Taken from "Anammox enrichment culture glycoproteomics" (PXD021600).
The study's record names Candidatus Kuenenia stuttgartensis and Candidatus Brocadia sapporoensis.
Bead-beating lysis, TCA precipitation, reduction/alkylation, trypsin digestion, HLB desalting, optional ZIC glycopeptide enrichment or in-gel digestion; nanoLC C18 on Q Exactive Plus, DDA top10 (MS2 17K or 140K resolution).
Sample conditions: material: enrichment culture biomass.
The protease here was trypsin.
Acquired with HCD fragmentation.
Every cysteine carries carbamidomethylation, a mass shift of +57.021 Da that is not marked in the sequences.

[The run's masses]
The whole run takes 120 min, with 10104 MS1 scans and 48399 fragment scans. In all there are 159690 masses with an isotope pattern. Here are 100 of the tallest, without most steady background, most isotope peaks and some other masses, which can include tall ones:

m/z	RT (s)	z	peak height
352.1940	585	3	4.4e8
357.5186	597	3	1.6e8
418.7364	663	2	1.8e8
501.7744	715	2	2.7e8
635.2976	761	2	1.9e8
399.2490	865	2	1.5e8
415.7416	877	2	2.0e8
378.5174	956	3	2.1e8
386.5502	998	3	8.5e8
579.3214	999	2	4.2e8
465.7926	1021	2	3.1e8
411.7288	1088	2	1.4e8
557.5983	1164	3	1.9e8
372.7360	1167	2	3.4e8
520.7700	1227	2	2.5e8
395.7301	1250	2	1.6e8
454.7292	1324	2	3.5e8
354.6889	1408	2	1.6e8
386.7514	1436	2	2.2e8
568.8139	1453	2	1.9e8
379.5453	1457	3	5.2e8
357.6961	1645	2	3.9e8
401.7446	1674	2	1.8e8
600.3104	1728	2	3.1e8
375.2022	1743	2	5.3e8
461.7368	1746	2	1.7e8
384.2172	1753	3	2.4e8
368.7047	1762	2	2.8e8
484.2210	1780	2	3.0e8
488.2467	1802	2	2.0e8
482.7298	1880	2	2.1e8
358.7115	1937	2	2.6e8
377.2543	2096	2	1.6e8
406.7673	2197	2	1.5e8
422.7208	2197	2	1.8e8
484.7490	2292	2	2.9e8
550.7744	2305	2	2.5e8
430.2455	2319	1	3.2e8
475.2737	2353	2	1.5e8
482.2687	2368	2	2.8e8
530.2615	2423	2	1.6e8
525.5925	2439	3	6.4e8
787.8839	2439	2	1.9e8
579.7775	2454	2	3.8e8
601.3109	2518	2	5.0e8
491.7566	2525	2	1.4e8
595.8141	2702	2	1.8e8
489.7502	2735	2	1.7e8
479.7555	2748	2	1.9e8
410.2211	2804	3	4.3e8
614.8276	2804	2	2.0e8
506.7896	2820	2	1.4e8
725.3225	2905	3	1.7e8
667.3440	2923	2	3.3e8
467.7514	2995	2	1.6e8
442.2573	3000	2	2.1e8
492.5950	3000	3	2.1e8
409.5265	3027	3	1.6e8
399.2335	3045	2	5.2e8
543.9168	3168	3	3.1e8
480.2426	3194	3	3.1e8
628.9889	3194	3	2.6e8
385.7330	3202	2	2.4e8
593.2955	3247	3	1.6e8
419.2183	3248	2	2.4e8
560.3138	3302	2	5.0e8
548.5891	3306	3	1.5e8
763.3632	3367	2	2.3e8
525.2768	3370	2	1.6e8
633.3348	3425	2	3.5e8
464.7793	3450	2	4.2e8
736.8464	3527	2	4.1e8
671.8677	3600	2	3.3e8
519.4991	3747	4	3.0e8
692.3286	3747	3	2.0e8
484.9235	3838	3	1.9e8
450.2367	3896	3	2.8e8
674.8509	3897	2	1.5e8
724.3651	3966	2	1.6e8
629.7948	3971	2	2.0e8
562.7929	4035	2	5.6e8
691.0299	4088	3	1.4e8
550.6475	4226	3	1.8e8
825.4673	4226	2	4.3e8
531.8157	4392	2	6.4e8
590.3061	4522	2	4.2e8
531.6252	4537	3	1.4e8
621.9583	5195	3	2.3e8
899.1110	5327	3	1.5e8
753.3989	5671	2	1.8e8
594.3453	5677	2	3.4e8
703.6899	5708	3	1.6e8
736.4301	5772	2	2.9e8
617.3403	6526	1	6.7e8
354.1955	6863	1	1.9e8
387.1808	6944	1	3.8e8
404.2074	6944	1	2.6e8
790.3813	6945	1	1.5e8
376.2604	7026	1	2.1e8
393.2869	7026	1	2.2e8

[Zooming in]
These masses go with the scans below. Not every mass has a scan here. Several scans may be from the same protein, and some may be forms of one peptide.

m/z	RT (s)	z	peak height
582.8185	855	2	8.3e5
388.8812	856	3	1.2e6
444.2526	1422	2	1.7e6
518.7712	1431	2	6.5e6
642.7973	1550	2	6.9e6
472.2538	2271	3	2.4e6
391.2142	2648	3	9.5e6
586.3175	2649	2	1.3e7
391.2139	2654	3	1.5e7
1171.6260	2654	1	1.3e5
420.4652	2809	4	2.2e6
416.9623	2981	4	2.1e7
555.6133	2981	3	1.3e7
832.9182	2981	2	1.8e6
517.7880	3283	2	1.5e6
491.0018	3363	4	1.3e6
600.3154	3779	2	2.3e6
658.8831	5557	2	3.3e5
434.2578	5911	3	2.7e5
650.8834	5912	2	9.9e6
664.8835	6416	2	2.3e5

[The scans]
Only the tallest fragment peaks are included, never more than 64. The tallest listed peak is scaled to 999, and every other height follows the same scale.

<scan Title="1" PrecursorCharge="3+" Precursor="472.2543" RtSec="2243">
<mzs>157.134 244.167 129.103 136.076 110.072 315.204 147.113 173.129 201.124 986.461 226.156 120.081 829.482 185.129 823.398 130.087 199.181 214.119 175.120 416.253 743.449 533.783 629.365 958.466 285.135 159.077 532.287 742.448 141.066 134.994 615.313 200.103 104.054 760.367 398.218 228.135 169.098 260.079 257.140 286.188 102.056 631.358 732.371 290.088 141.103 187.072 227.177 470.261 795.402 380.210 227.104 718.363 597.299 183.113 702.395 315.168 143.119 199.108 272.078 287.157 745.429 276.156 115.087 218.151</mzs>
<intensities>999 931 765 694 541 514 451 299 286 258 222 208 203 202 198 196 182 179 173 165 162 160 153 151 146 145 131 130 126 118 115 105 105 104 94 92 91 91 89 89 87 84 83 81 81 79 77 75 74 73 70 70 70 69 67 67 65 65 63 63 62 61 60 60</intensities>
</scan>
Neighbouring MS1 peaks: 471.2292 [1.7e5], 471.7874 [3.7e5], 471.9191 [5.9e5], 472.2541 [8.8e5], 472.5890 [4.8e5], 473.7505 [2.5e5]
Possible sequences:
#1 HFILSDAVNRDK - 90%
#2 AIYPDREVPEPK picked at isotope +1 - 5%
Annotated peaks for the leading candidate: 147.11: y1 +K; 532.29: y4 +NRD; 631.36: y5 +V; 702.40: y6 +A; 285.14: b2 +HF; 398.22: b3 +I; 129.10: y1-H2O; 130.09: y1-NH3; 380.21: b3-H2O; 257.14: a2; 110.07: Imm-H; 120.08: Imm-F

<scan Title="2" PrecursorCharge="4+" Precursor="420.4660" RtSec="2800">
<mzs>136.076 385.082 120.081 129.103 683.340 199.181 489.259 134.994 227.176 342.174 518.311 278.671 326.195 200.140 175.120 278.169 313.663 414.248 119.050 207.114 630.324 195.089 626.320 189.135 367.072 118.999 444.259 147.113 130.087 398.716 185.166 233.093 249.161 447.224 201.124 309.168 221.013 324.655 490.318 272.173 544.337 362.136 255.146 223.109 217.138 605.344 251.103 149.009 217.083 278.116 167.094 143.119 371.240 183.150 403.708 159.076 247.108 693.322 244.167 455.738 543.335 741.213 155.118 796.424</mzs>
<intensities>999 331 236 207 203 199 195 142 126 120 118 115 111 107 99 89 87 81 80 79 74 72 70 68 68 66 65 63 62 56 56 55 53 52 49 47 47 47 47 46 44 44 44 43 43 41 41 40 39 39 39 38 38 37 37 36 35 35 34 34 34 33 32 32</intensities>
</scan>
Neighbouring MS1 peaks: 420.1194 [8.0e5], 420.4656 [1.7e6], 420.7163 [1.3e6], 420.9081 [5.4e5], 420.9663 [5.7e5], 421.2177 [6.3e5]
Possible sequences:
#1 LLYSEYNIGHYHR[+14.0157] - 90%
Annotated peaks: 189.14: y1 +R[+14.0157]; 326.20: y2 +H; 489.26: y3 +Y; 626.32: y4 +H; 313.66: y4++; 683.34: y5 +G; 342.17: y5++; 796.42: y6 +I; 398.72: y6++; 455.74: y7++ +N; 227.18: b2 +LL; 309.17: y2-NH3; 447.22: y7-NH3++; 199.18: a2; 167.09: internal GH-CO; 195.09: internal GH; 217.08: internal SE; 223.11: internal YS-CO; 233.09: internal YS-H2O; 251.10: internal YS; 278.12: internal YN; 136.08: Imm-Y

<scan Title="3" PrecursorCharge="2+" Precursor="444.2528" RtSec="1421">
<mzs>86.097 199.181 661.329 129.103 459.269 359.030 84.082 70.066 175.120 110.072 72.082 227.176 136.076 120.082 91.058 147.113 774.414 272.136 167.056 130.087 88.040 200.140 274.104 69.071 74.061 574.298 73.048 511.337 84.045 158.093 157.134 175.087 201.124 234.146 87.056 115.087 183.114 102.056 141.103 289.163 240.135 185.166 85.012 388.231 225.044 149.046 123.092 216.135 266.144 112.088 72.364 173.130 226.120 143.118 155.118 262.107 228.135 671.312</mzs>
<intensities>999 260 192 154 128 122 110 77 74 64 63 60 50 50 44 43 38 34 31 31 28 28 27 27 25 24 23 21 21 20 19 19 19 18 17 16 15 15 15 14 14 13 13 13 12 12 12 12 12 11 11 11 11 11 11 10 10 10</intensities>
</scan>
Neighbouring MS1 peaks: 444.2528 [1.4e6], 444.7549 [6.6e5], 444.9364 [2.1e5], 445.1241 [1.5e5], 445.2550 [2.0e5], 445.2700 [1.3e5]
Possible sequences:
#1 ILSDAVNR - 99%
Annotated peaks: 175.12: y1 +R; 289.16: y2 +N; 388.23: y3 +V; 459.27: y4 +A; 574.30: y5 +D; 661.33: y6 +S; 774.41: y7 +L; 227.18: b2 +IL; 158.09: y1-NH3; 272.14: y2-NH3; 199.18: a2; 173.13: internal LS-CO; 183.11: internal LS-H2O; 201.12: internal LS; 274.10: internal SDA; 72.08: Imm-V; 86.10: Imm-L/I; 87.06: Imm-N; 88.04: Imm-D; 112.09: Imm-R-NH3

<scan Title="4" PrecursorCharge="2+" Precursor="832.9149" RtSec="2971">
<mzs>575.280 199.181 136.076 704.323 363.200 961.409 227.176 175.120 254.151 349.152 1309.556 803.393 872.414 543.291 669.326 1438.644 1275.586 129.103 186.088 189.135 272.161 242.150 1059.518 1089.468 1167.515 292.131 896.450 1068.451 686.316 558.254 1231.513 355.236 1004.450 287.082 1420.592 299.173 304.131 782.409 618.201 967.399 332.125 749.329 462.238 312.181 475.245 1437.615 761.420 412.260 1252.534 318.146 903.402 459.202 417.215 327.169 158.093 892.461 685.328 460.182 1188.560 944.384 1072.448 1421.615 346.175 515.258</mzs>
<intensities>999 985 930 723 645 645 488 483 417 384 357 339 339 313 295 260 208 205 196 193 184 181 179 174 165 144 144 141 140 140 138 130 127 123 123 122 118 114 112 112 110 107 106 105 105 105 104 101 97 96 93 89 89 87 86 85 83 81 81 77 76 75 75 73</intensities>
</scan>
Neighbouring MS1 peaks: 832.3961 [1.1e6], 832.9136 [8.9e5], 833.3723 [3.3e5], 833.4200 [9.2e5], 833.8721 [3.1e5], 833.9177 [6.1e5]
Relative to scan 2, this peptide measures about 14.02 Da lighter. Recurring here: that scan's b2. Moved by the same mass: scan 2's y1 to 175.12, y2 to 312.18, y3 to 475.25, y5 to 669.33, y6 to 782.41.
Possible sequences:
#1 LLYSEYNIGHYHR - 99%
Annotated peaks: 175.12: y1 +R; 312.18: y2 +H; 475.25: y3 +Y; 669.33: y5 +GH; 782.41: y6 +I; 896.45: y7 +N; 1059.52: y8 +Y; 1188.56: y9 +E; 1275.59: y10 +S; 1438.64: y11 +Y; 227.18: b2 +LL; 158.09: y1-NH3; 199.18: a2; 136.08: Imm-Y
Probable co-eluting peptide: IIQGYQCVEPDSTR, charge 2, m/z 833.40; its peaks: 355.24: b3; 363.20: y3; 412.26: b4; 575.28: y5; 704.32: y6; 803.39: y7

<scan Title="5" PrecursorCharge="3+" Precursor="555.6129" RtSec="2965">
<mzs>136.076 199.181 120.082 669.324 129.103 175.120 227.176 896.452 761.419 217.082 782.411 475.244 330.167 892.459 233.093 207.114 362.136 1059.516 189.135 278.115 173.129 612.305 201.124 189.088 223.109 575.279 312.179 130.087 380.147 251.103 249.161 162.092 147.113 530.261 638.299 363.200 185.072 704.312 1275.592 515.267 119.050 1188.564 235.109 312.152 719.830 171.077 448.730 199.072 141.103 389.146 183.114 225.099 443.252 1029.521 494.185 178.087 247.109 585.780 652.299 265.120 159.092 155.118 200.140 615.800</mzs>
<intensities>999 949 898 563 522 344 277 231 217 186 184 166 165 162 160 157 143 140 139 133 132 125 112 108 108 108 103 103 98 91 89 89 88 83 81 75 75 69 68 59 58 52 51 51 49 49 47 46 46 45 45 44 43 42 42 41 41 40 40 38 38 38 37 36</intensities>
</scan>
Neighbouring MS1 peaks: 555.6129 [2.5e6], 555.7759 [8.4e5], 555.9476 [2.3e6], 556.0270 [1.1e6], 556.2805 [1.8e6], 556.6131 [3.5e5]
Same neutral mass as scan 4, in a different charge state and at about the same time. Recurring here: that scan's y2, y3, y5, y6, y7, y8, y9 and y10.
Possible sequences:
#1 LLYSEYNIGHYHR - 99%
Annotated peaks: 175.12: y1 +R; 312.18: y2 +H; 475.24: y3 +Y; 612.31: y4 +H; 669.32: y5 +G; 782.41: y6 +I; 896.45: y7 +N; 448.73: y7++; 1059.52: y8 +Y; 530.26: y8++; 1188.56: y9 +E; 1275.59: y10 +S; 638.30: y10++; 719.83: y11++ +Y; 227.18: b2 +LL; 652.30: y5-NH3; 585.78: y9-H2O++; 199.18: a2; 189.09: internal SE-CO; 199.07: internal SE-H2O; 217.08: internal SE; 223.11: internal YS-CO; 233.09: internal YS-H2O; 251.10: internal YS; 278.12: internal YN; 362.14: internal YSE-H2O; 380.15: internal YSE; 136.08: Imm-Y

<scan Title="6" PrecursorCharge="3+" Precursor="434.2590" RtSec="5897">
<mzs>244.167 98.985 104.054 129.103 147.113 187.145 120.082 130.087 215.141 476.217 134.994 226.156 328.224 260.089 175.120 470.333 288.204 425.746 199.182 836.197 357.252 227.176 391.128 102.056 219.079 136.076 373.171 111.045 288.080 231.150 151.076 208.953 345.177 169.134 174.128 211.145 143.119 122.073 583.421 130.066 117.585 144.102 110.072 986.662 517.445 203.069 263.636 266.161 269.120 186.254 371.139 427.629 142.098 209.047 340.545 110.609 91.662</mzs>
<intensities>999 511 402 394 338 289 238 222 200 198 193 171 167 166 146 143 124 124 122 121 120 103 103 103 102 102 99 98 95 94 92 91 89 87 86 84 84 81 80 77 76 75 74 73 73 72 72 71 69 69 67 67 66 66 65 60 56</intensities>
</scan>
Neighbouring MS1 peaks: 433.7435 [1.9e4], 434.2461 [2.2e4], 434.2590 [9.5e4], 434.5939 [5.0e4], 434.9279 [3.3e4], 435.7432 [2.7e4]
Possible sequences:
#1 MSDGILTIILPK - 99%
Annotated peaks: 147.11: y1 +K; 244.17: y2 +P; 357.25: y3 +L; 470.33: y4 +I; 583.42: y5 +I; 219.08: b2 +MS; 391.13: b4 +DG; 129.10: y1-H2O; 130.09: y1-NH3; 226.16: y2-H2O; 260.09: internal SDG; 328.22: internal ILT; 373.17: internal SDGI; 104.05: Imm-M

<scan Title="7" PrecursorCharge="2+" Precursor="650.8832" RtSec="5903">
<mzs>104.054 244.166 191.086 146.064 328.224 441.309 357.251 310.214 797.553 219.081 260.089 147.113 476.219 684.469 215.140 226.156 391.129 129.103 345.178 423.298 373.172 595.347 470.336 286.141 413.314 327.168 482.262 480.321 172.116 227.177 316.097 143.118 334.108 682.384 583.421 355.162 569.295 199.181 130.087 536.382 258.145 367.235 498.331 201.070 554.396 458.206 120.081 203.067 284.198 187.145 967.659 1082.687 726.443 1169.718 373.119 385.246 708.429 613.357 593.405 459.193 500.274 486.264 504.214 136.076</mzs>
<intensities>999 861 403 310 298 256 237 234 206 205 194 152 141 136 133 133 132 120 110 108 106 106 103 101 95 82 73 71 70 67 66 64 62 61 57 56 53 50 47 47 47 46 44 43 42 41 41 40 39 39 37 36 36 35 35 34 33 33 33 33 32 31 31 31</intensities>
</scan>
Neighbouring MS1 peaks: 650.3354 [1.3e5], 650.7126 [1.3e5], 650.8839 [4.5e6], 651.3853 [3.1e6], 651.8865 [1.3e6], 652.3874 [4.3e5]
Same neutral mass as scan 6, in a different charge state and at about the same time. Shared peaks include that scan's b2, b4, y1, y2, y3, y4 and y5.
Possible sequences:
#1 MSDGILTIILPK - 99%
Annotated peaks: 147.11: y1 +K; 244.17: y2 +P; 357.25: y3 +L; 470.34: y4 +I; 583.42: y5 +I; 684.47: y6 +T; 797.55: y7 +L; 967.66: y9 +GI; 1082.69: y10 +D; 1169.72: y11 +S; 219.08: b2 +MS; 334.11: b3 +D; 391.13: b4 +G; 504.21: b5 +I; 129.10: y1-H2O; 130.09: y1-NH3; 226.16: y2-H2O; 201.07: b2-H2O; 316.10: b3-H2O; 373.12: b4-H2O; 191.09: a2; 476.22: a5; 187.15: internal LT-CO; 199.18: internal IL-CO; 203.07: internal SD; 215.14: internal LT; 227.18: internal IL; 260.09: internal SDG; 284.20: internal GIL; 286.14: internal DGI; 310.21: internal ILT-H2O; 328.22: internal ILT; 373.17: internal SDGI; 385.25: internal GILT; 441.31: internal ILTI; 104.05: Imm-M

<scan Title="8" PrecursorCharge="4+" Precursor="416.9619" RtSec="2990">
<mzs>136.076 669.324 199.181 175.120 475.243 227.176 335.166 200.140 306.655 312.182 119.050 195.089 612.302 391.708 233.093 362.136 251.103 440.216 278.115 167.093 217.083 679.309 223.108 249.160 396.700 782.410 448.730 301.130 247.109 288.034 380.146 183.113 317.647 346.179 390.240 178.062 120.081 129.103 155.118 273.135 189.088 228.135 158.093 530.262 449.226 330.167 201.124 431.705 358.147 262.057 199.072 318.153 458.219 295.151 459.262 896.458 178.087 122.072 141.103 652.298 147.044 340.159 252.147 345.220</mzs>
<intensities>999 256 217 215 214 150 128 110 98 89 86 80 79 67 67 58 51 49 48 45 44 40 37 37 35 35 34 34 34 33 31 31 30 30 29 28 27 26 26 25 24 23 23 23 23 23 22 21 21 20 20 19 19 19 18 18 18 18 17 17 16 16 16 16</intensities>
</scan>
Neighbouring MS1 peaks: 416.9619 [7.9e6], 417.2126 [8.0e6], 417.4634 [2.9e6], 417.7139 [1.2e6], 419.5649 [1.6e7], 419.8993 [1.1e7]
The same neutral mass as scan 5, in a different charge state and at about the same time. Shared peaks include that scan's y2, y3, y4, y5, y6, y7, y7++ and y8++.
Possible sequences:
#1 LLYSEYNIGHYHR - 99%
Annotated peaks: 175.12: y1 +R; 312.18: y2 +H; 475.24: y3 +Y; 612.30: y4 +H; 306.66: y4++; 669.32: y5 +G; 335.17: y5++; 782.41: y6 +I; 391.71: y6++; 896.46: y7 +N; 448.73: y7++; 530.26: y8++ +Y; 227.18: b2 +LL; 390.24: b3 +Y; 158.09: y1-NH3; 295.15: y2-NH3; 458.22: y3-NH3; 652.30: y5-NH3; 440.22: y7-NH3++; 459.26: b4-H2O; 199.18: a2; 167.09: internal GH-CO; 189.09: internal SE-CO; 195.09: internal GH; 199.07: internal SE-H2O; 200.14: internal NI-CO; 217.08: internal SE; 223.11: internal YS-CO; 228.14: internal NI; 233.09: internal YS-H2O; 251.10: internal YS; 273.14: internal HY-CO; 278.12: internal YN; 301.13: internal HY; 362.14: internal YSE-H2O; 380.15: internal YSE; 136.08: Imm-Y

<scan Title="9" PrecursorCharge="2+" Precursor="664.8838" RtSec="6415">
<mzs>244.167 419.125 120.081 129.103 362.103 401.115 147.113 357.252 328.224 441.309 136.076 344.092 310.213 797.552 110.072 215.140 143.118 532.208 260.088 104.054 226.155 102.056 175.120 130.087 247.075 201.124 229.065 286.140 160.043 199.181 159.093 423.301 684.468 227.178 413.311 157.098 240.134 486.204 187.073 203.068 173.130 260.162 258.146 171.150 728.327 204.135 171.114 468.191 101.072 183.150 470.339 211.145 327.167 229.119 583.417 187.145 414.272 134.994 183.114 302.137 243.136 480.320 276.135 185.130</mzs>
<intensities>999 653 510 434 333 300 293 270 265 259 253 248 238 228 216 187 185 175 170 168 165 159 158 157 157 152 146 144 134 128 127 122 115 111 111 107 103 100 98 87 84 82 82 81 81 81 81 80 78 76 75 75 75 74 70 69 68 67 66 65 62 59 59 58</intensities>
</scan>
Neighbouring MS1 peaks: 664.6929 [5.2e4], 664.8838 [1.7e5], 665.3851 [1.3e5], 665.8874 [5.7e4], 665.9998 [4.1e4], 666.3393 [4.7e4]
Compared with scan 6, the neutral mass is about 28.00 Da heavier. Recurring here: that scan's y1, y2, y3, y4 and y5. Moved by the same mass: scan 6's b2 to 247.08, b4 to 419.13.
Possible sequences:
#1 [+27.9949]-MSDGILTIILPK - 90%
Annotated peaks: 147.11: y1 +K; 244.17: y2 +P; 357.25: y3 +L; 470.34: y4 +I; 583.42: y5 +I; 684.47: y6 +T; 797.55: y7 +L; 160.04: b1 +[+27.9949]-M; 247.08: b2 +S; 362.10: b3 +D; 419.13: b4 +G; 532.21: b5 +I; 129.10: y1-H2O; 130.09: y1-NH3; 226.16: y2-H2O; 229.07: b2-H2O; 344.09: b3-H2O; 401.12: b4-H2O; 728.33: b7-H2O; 143.12: internal GI-CO; 171.11: internal GI; 183.15: internal LP-CO; 187.15: internal LT-CO; 199.18: internal IL-CO; 203.07: internal SD; 211.15: internal LP; 215.14: internal LT; 227.18: internal IL; 260.09: internal SDG; 286.14: internal DGI; 310.21: internal ILT-H2O; 328.22: internal ILT; 441.31: internal ILTI; 104.05: Imm-M

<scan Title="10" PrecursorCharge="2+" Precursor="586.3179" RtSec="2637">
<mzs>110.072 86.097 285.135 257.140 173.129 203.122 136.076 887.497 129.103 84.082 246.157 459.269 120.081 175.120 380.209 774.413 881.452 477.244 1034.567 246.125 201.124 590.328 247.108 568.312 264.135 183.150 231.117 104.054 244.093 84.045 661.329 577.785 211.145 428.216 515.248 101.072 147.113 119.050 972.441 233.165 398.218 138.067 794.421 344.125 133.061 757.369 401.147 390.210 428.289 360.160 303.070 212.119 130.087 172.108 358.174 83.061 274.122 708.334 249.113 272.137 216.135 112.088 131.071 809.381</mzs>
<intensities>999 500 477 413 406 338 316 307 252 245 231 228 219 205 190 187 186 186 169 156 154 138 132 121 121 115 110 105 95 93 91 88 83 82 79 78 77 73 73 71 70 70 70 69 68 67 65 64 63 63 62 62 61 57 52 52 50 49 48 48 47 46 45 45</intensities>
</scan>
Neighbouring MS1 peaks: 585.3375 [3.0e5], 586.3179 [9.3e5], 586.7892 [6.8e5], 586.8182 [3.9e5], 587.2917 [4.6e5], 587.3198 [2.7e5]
Relative to scan 1, this peptide measures about 243.12 Da lighter. Shared peaks include scan 1's b2 and b3. Moved by the same mass: scan 1's y6 to 459.27 (y4 here).
Possible sequences:
#1 HFILSDAVNR - 99%
Annotated peaks: 175.12: y1 +R; 459.27: y4 +AVN; 661.33: y6 +SD; 774.41: y7 +L; 887.50: y8 +I; 1034.57: y9 +F; 285.14: b2 +HF; 398.22: b3 +I; 272.14: y2-NH3; 380.21: b3-H2O; 257.14: a2; 173.13: internal LS-CO; 201.12: internal LS; 86.10: Imm-L/I; 110.07: Imm-H; 112.09: Imm-R-NH3; 120.08: Imm-F
Probable co-eluting peptide: QYSGFLSGGTR, charge 2, m/z 586.79; its peaks: 390.21: y4; 477.24: y5; 590.33: y6; 794.42: y8; 881.45: y9

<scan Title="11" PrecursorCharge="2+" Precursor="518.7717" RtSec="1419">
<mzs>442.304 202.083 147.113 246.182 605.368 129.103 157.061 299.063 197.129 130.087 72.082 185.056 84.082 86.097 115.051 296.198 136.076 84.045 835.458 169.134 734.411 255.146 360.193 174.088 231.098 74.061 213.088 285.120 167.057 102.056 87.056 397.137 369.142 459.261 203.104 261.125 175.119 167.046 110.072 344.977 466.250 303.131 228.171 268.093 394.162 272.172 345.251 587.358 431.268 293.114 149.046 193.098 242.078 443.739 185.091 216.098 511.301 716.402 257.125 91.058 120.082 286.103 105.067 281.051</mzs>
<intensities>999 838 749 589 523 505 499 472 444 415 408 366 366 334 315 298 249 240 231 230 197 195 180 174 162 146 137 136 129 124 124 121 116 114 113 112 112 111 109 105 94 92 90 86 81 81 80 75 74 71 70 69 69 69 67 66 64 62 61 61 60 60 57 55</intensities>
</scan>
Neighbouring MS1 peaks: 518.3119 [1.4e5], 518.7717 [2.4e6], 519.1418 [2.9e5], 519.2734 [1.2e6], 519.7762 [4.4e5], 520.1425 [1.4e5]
Possible sequences:
#1 SNTEYPVVK - 99%
Annotated peaks: 147.11: y1 +K; 246.18: y2 +V; 345.25: y3 +V; 442.30: y4 +P; 605.37: y5 +Y; 734.41: y6 +E; 835.46: y7 +T; 202.08: b2 +SN; 303.13: b3 +T; 129.10: y1-H2O; 130.09: y1-NH3; 228.17: y2-H2O; 716.40: y6-H2O; 466.25: y8-H2O++; 185.06: b2-NH3; 285.12: b3-H2O; 286.10: b3-NH3; 174.09: a2; 169.13: internal PV-CO; 197.13: internal PV; 203.10: internal TE-CO; 213.09: internal TE-H2O; 216.10: internal NT; 231.10: internal TE; 261.13: internal YP; 293.11: internal EY; 296.20: internal PVV; 360.19: internal YPV; 394.16: internal TEY; 459.26: internal YPVV; 72.08: Imm-V; 74.06: Imm-T; 84.05: Imm-E-H2O; 84.08: Imm-K-NH3; 87.06: Imm-N; 102.06: Imm-E; 136.08: Imm-Y

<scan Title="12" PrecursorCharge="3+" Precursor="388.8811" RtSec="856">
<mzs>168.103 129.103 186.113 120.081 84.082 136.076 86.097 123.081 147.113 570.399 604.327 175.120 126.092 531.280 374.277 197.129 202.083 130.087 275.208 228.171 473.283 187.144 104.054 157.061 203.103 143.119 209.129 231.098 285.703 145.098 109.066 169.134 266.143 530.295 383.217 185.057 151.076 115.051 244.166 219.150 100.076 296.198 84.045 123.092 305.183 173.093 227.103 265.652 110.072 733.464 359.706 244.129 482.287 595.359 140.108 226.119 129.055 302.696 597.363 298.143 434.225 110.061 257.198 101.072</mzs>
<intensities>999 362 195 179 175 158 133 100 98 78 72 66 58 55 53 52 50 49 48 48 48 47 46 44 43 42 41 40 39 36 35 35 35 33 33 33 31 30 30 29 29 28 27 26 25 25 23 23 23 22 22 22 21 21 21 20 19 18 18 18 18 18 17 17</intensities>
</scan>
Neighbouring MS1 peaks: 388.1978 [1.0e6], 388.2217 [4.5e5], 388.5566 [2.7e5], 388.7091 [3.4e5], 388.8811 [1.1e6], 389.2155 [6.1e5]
Against scan 11, this peptide measures about 128.09 Da heavier. The peaks in common include scan 11's b2 and y1. Moved by the same mass: that scan's y2 to 374.28 (y3 here), y4 to 570.40 (y5 here), y5 to 733.46 (y6 here).
Possible sequences:
#1 SNTEYPVVKK - 99%
Annotated peaks: 147.11: y1 +K; 275.21: y2 +K; 374.28: y3 +V; 570.40: y5 +PV; 285.70: y5++; 733.46: y6 +Y; 202.08: b2 +SN; 129.10: y1-H2O; 130.09: y1-NH3; 257.20: y2-H2O; 530.30: y9-H2O++; 185.06: b2-NH3; 84.05: Imm-E-H2O; 84.08: Imm-K-NH3; 136.08: Imm-Y

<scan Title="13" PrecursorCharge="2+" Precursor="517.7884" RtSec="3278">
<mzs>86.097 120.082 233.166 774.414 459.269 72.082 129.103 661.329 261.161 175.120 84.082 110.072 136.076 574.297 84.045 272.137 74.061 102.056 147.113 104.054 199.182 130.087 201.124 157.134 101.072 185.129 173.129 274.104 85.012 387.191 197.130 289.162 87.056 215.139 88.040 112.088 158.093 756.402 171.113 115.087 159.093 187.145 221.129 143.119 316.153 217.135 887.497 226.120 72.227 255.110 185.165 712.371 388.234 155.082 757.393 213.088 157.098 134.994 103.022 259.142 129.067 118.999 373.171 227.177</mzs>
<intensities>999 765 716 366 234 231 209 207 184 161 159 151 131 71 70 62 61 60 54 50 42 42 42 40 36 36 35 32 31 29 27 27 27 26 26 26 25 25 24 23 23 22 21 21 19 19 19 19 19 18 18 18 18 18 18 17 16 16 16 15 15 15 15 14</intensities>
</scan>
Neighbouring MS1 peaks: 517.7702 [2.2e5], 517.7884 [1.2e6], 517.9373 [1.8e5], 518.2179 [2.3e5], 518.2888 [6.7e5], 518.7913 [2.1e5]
Against scan 10, this peptide measures about 137.06 Da lighter. The peaks in common include scan 10's y1, y4, y6, y7 and y8. Moved by the same mass: that scan's b3 to 261.16 (b2 here).
Possible sequences:
#1 FILSDAVNR - 99%
Annotated peaks: 175.12: y1 +R; 289.16: y2 +N; 388.23: y3 +V; 459.27: y4 +A; 574.30: y5 +D; 661.33: y6 +S; 774.41: y7 +L; 887.50: y8 +I; 261.16: b2 +FI; 158.09: y1-NH3; 272.14: y2-NH3; 756.40: y7-H2O; 757.39: y7-NH3; 233.17: a2; 143.12: internal AV-CO; 171.11: internal AV; 173.13: internal LS-CO; 199.18: internal IL-CO; 201.12: internal LS; 227.18: internal IL; 274.10: internal SDA; 316.15: internal LSD; 373.17: internal SDAV; 387.19: internal LSDA; 72.08: Imm-V; 86.10: Imm-L/I; 87.06: Imm-N; 88.04: Imm-D; 112.09: Imm-R-NH3; 120.08: Imm-F

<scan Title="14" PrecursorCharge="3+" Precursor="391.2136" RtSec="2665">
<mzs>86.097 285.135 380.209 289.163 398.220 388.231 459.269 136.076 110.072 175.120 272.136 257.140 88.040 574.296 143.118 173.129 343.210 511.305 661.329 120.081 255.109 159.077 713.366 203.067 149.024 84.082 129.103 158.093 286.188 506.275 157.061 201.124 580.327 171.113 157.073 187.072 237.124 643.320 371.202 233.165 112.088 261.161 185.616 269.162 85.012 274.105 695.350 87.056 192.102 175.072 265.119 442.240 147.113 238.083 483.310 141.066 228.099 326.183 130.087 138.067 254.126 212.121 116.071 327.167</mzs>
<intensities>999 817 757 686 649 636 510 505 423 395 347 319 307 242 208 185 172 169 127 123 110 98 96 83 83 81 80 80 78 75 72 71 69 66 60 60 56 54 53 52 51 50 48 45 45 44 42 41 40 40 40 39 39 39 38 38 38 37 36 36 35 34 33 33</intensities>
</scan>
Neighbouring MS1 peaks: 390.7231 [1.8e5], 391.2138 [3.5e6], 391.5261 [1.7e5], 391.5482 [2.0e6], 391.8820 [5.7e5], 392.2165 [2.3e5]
Same neutral mass as scan 10, at another charge and at about the same time. The peaks in common include scan 10's b2, b3, y1, y4 and y6.
Possible sequences:
#1 HFILSDAVNR - 99%
Annotated peaks: 175.12: y1 +R; 289.16: y2 +N; 388.23: y3 +V; 459.27: y4 +A; 574.30: y5 +D; 661.33: y6 +S; 285.14: b2 +HF; 398.22: b3 +I; 511.31: b4 +L; 713.37: b6 +SD; 442.24: b8++ +AV; 158.09: y1-NH3; 272.14: y2-NH3; 371.20: y3-NH3; 643.32: y6-H2O; 380.21: b3-H2O; 580.33: b5-H2O; 695.35: b6-H2O; 257.14: a2; 483.31: a4; 143.12: internal AV-CO; 159.08: internal DA-CO; 171.11: internal AV; 173.13: internal LS-CO; 175.07: internal SD-CO; 187.07: internal DA; 201.12: internal LS; 203.07: internal SD; 233.17: internal FI-CO; 261.16: internal FI; 274.11: internal SDA; 86.10: Imm-L/I; 87.06: Imm-N; 88.04: Imm-D; 110.07: Imm-H; 112.09: Imm-R-NH3; 120.08: Imm-F

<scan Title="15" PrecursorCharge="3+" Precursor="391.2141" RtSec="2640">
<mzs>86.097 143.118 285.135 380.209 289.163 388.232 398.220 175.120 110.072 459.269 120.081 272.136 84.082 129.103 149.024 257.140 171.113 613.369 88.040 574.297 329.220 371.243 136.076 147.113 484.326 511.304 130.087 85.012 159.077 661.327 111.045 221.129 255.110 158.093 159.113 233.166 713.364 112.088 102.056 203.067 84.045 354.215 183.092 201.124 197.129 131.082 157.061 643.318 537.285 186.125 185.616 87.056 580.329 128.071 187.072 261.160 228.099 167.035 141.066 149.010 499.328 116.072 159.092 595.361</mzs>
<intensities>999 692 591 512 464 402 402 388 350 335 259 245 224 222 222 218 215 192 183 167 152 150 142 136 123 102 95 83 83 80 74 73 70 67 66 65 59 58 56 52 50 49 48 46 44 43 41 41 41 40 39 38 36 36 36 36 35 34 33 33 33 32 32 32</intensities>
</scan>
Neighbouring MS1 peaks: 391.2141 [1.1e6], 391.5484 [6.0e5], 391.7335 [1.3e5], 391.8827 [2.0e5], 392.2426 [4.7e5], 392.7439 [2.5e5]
The same neutral mass as scan 10, in a different charge state and at about the same time. The peaks in common include that scan's b2, b3, y1, y4 and y6.
Possible sequences:
#1 HFILSDAVNR - 99%
Annotated peaks: 175.12: y1 +R; 289.16: y2 +N; 388.23: y3 +V; 459.27: y4 +A; 574.30: y5 +D; 661.33: y6 +S; 285.14: b2 +HF; 398.22: b3 +I; 511.30: b4 +L; 713.36: b6 +SD; 158.09: y1-NH3; 272.14: y2-NH3; 643.32: y6-H2O; 380.21: b3-H2O; 580.33: b5-H2O; 257.14: a2; 143.12: internal AV-CO; 159.08: internal DA-CO; 171.11: internal AV; 187.07: internal DA; 201.12: internal LS; 203.07: internal SD; 233.17: internal FI-CO; 261.16: internal FI; 86.10: Imm-L/I; 87.06: Imm-N; 88.04: Imm-D; 110.07: Imm-H; 112.09: Imm-R-NH3; 120.08: Imm-F

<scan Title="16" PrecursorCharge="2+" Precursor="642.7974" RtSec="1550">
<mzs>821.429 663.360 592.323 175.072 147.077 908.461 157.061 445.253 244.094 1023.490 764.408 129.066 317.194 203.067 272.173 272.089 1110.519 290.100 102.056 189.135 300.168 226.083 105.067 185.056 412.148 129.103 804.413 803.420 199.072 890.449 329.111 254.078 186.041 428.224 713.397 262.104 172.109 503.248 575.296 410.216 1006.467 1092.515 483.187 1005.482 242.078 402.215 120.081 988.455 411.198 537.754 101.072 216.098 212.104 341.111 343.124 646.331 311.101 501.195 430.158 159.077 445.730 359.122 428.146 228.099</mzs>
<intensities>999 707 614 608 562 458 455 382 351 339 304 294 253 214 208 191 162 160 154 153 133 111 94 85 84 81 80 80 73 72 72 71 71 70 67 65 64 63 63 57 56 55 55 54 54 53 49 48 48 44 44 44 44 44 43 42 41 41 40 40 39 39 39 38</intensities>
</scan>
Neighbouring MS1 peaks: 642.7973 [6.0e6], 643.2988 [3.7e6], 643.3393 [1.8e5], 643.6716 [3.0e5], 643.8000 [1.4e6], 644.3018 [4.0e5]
Possible sequences: no confident match

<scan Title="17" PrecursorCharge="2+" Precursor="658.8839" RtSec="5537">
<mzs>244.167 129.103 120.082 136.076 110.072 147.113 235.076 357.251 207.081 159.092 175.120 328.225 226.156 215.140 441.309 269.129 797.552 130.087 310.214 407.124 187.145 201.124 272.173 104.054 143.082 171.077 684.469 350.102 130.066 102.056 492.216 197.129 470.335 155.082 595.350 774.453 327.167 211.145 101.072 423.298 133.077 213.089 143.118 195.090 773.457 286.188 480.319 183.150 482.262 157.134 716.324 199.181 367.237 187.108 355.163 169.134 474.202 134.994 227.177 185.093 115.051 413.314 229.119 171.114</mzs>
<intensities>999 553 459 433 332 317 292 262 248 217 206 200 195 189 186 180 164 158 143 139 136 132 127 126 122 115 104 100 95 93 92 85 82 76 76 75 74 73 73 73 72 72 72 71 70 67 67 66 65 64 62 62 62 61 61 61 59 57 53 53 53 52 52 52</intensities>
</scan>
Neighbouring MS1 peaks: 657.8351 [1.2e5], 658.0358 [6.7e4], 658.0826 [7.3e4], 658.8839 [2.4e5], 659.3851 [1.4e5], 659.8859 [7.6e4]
Compared with scan 6, this peptide measures about 16.00 Da heavier. The peaks in common include scan 6's y1, y2, y3 and y4. Shifted by that mass: that scan's b2 to 235.08, b4 to 407.12.
Possible sequences:
#1 M[+15.9949]SDGILTIILPK - 99%
Annotated peaks: 147.11: y1 +K; 244.17: y2 +P; 357.25: y3 +L; 470.34: y4 +I; 684.47: y6 +TI; 797.55: y7 +L; 235.08: b2 +M[+15.9949]S; 350.10: b3 +D; 407.12: b4 +G; 129.10: y1-H2O; 130.09: y1-NH3; 226.16: y2-H2O; 171.08: b2-CH4SO; 716.32: b7-H2O; 207.08: a2; 310.21: internal ILT-H2O; 328.23: internal ILT; 441.31: internal ILTI; 104.05: Imm-M

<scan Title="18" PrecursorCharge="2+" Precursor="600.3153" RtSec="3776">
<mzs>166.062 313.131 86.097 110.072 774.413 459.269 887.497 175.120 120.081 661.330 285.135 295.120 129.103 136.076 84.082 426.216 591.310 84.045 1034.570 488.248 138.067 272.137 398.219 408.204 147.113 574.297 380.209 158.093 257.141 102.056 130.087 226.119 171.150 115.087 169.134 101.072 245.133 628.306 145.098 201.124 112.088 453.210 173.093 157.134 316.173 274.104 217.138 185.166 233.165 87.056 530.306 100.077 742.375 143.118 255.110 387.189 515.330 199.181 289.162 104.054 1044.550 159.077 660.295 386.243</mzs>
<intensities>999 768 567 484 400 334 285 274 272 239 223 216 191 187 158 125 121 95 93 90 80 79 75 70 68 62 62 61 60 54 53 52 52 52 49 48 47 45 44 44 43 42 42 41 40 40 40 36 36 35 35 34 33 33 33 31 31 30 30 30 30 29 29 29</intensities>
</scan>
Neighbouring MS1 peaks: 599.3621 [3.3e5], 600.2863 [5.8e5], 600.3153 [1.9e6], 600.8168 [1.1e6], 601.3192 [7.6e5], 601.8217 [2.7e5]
Relative to scan 10, this peptide measures about 27.99 Da heavier. Shared peaks include scan 10's y1, y4, y6, y7, y8 and y9. Moved by the same mass: that scan's b2 to 313.13, b3 to 426.22.
Possible sequences:
#1 [+27.9949]-HFILSDAVNR - 90%
Annotated peaks: 175.12: y1 +R; 289.16: y2 +N; 459.27: y4 +AV; 574.30: y5 +D; 661.33: y6 +S; 774.41: y7 +L; 887.50: y8 +I; 1034.57: y9 +F; 166.06: b1 +[+27.9949]-H; 313.13: b2 +F; 426.22: b3 +I; 158.09: y1-NH3; 272.14: y2-NH3; 295.12: b2-H2O; 408.20: b3-H2O; 138.07: a1; 285.14: a2; 398.22: a3; 591.31: precursor-H2O++; 201.12: internal LS; 274.10: internal SDA; 387.19: internal LSDA; 86.10: Imm-L/I; 87.06: Imm-N; 110.07: Imm-H; 112.09: Imm-R-NH3; 120.08: Imm-F

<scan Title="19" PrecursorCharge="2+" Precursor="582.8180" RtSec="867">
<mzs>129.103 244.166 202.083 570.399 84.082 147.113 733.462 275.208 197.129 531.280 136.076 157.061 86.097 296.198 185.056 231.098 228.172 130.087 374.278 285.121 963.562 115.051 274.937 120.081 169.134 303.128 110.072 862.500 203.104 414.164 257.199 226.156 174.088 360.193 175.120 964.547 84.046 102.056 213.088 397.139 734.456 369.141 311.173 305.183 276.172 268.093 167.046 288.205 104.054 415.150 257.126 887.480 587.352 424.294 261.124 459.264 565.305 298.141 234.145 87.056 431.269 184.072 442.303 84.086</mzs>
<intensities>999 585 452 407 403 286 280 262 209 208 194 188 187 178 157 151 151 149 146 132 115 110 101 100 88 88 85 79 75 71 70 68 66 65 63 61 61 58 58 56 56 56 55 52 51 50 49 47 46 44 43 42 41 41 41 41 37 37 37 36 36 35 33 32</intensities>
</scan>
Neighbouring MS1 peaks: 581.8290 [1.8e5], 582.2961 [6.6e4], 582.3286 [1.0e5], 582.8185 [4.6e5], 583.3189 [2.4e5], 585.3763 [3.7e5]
Same neutral mass as scan 12, in a different charge state and at about the same time. Recurring here: that scan's b2, y1, y2, y3, y5 and y6.
Possible sequences:
#1 SNTEYPVVKK - 99%
Annotated peaks: 147.11: y1 +K; 275.21: y2 +K; 374.28: y3 +V; 570.40: y5 +PV; 733.46: y6 +Y; 862.50: y7 +E; 963.56: y8 +T; 202.08: b2 +SN; 303.13: b3 +T; 129.10: y1-H2O; 130.09: y1-NH3; 257.20: y2-H2O; 184.07: b2-H2O; 185.06: b2-NH3; 285.12: b3-H2O; 414.16: b4-H2O; 415.15: b4-NH3; 174.09: a2; 296.20: internal PVV; 360.19: internal YPV; 424.29: internal PVVK; 459.26: internal YPVV; 84.05: Imm-E-H2O; 84.08: Imm-K-NH3; 87.06: Imm-N; 102.06: Imm-E; 136.08: Imm-Y

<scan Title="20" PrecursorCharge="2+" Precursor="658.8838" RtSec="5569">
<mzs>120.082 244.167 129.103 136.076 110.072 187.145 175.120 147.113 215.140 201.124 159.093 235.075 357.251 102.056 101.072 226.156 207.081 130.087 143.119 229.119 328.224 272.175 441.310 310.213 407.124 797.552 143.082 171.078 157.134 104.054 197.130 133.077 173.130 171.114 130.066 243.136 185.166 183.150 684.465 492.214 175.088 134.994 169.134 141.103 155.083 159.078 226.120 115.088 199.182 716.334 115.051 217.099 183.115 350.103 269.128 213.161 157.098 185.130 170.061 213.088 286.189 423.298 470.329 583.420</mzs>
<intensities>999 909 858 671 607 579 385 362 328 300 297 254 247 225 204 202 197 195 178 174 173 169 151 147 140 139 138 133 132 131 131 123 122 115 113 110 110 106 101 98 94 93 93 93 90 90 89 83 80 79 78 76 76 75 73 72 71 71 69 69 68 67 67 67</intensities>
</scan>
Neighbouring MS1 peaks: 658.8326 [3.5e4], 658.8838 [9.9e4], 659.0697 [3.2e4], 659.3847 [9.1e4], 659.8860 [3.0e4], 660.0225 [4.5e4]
Same precursor as scan 17. Shared peaks include scan 17's b2, b3, b4, y1, y2, y3, y6 and y7.
Possible sequences:
#1 M[+15.9949]SDGILTIILPK - 99%
Annotated peaks: 147.11: y1 +K; 244.17: y2 +P; 357.25: y3 +L; 583.42: y5 +II; 684.47: y6 +T; 797.55: y7 +L; 235.08: b2 +M[+15.9949]S; 350.10: b3 +D; 407.12: b4 +G; 129.10: y1-H2O; 130.09: y1-NH3; 226.16: y2-H2O; 171.08: b2-CH4SO; 716.33: b7-H2O; 207.08: a2; 310.21: internal ILT-H2O; 328.22: internal ILT; 441.31: internal ILTI; 104.05: Imm-M

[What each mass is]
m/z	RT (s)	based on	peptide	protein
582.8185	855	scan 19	SNTEYPVVKK	hsp
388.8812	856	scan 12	SNTEYPVVKK	hsp
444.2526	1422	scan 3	ILSDAVNR	hsp
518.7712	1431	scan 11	SNTEYPVVK	hsp
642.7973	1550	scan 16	unknown	-
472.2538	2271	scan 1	HFILSDAVNRDK	hsp
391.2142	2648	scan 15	HFILSDAVNR	hsp
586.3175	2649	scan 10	HFILSDAVNR	hsp
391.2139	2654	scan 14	HFILSDAVNR	hsp
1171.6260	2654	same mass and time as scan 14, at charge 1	HFILSDAVNR	hsp
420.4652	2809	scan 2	LLYSEYNIGHYHR[+14.0157]	hsp
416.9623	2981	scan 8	LLYSEYNIGHYHR	hsp
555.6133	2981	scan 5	LLYSEYNIGHYHR	hsp
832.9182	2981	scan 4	LLYSEYNIGHYHR	hsp
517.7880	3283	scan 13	FILSDAVNR	hsp
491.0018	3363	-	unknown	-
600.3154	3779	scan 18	[+27.9949]-HFILSDAVNR	hsp
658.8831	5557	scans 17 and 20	M[+15.9949]SDGILTIILPK	hsp
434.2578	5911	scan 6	MSDGILTIILPK	hsp
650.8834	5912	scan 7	MSDGILTIILPK	hsp
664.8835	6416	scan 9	[+27.9949]-MSDGILTIILPK	hsp

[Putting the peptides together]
- Scans 1, 2, 3, 4, 5, 6, 7, 8, 9, 10, 11, 12, 13, 14, 15, 17, 18, 19 and 20: 8 peptides of Putative small heat shock protein (hsp, Q1PVQ3, Kuenenia stuttgartiensis). These scans cover residues 2-11, 80-104 and 109-120 of its 134 residues.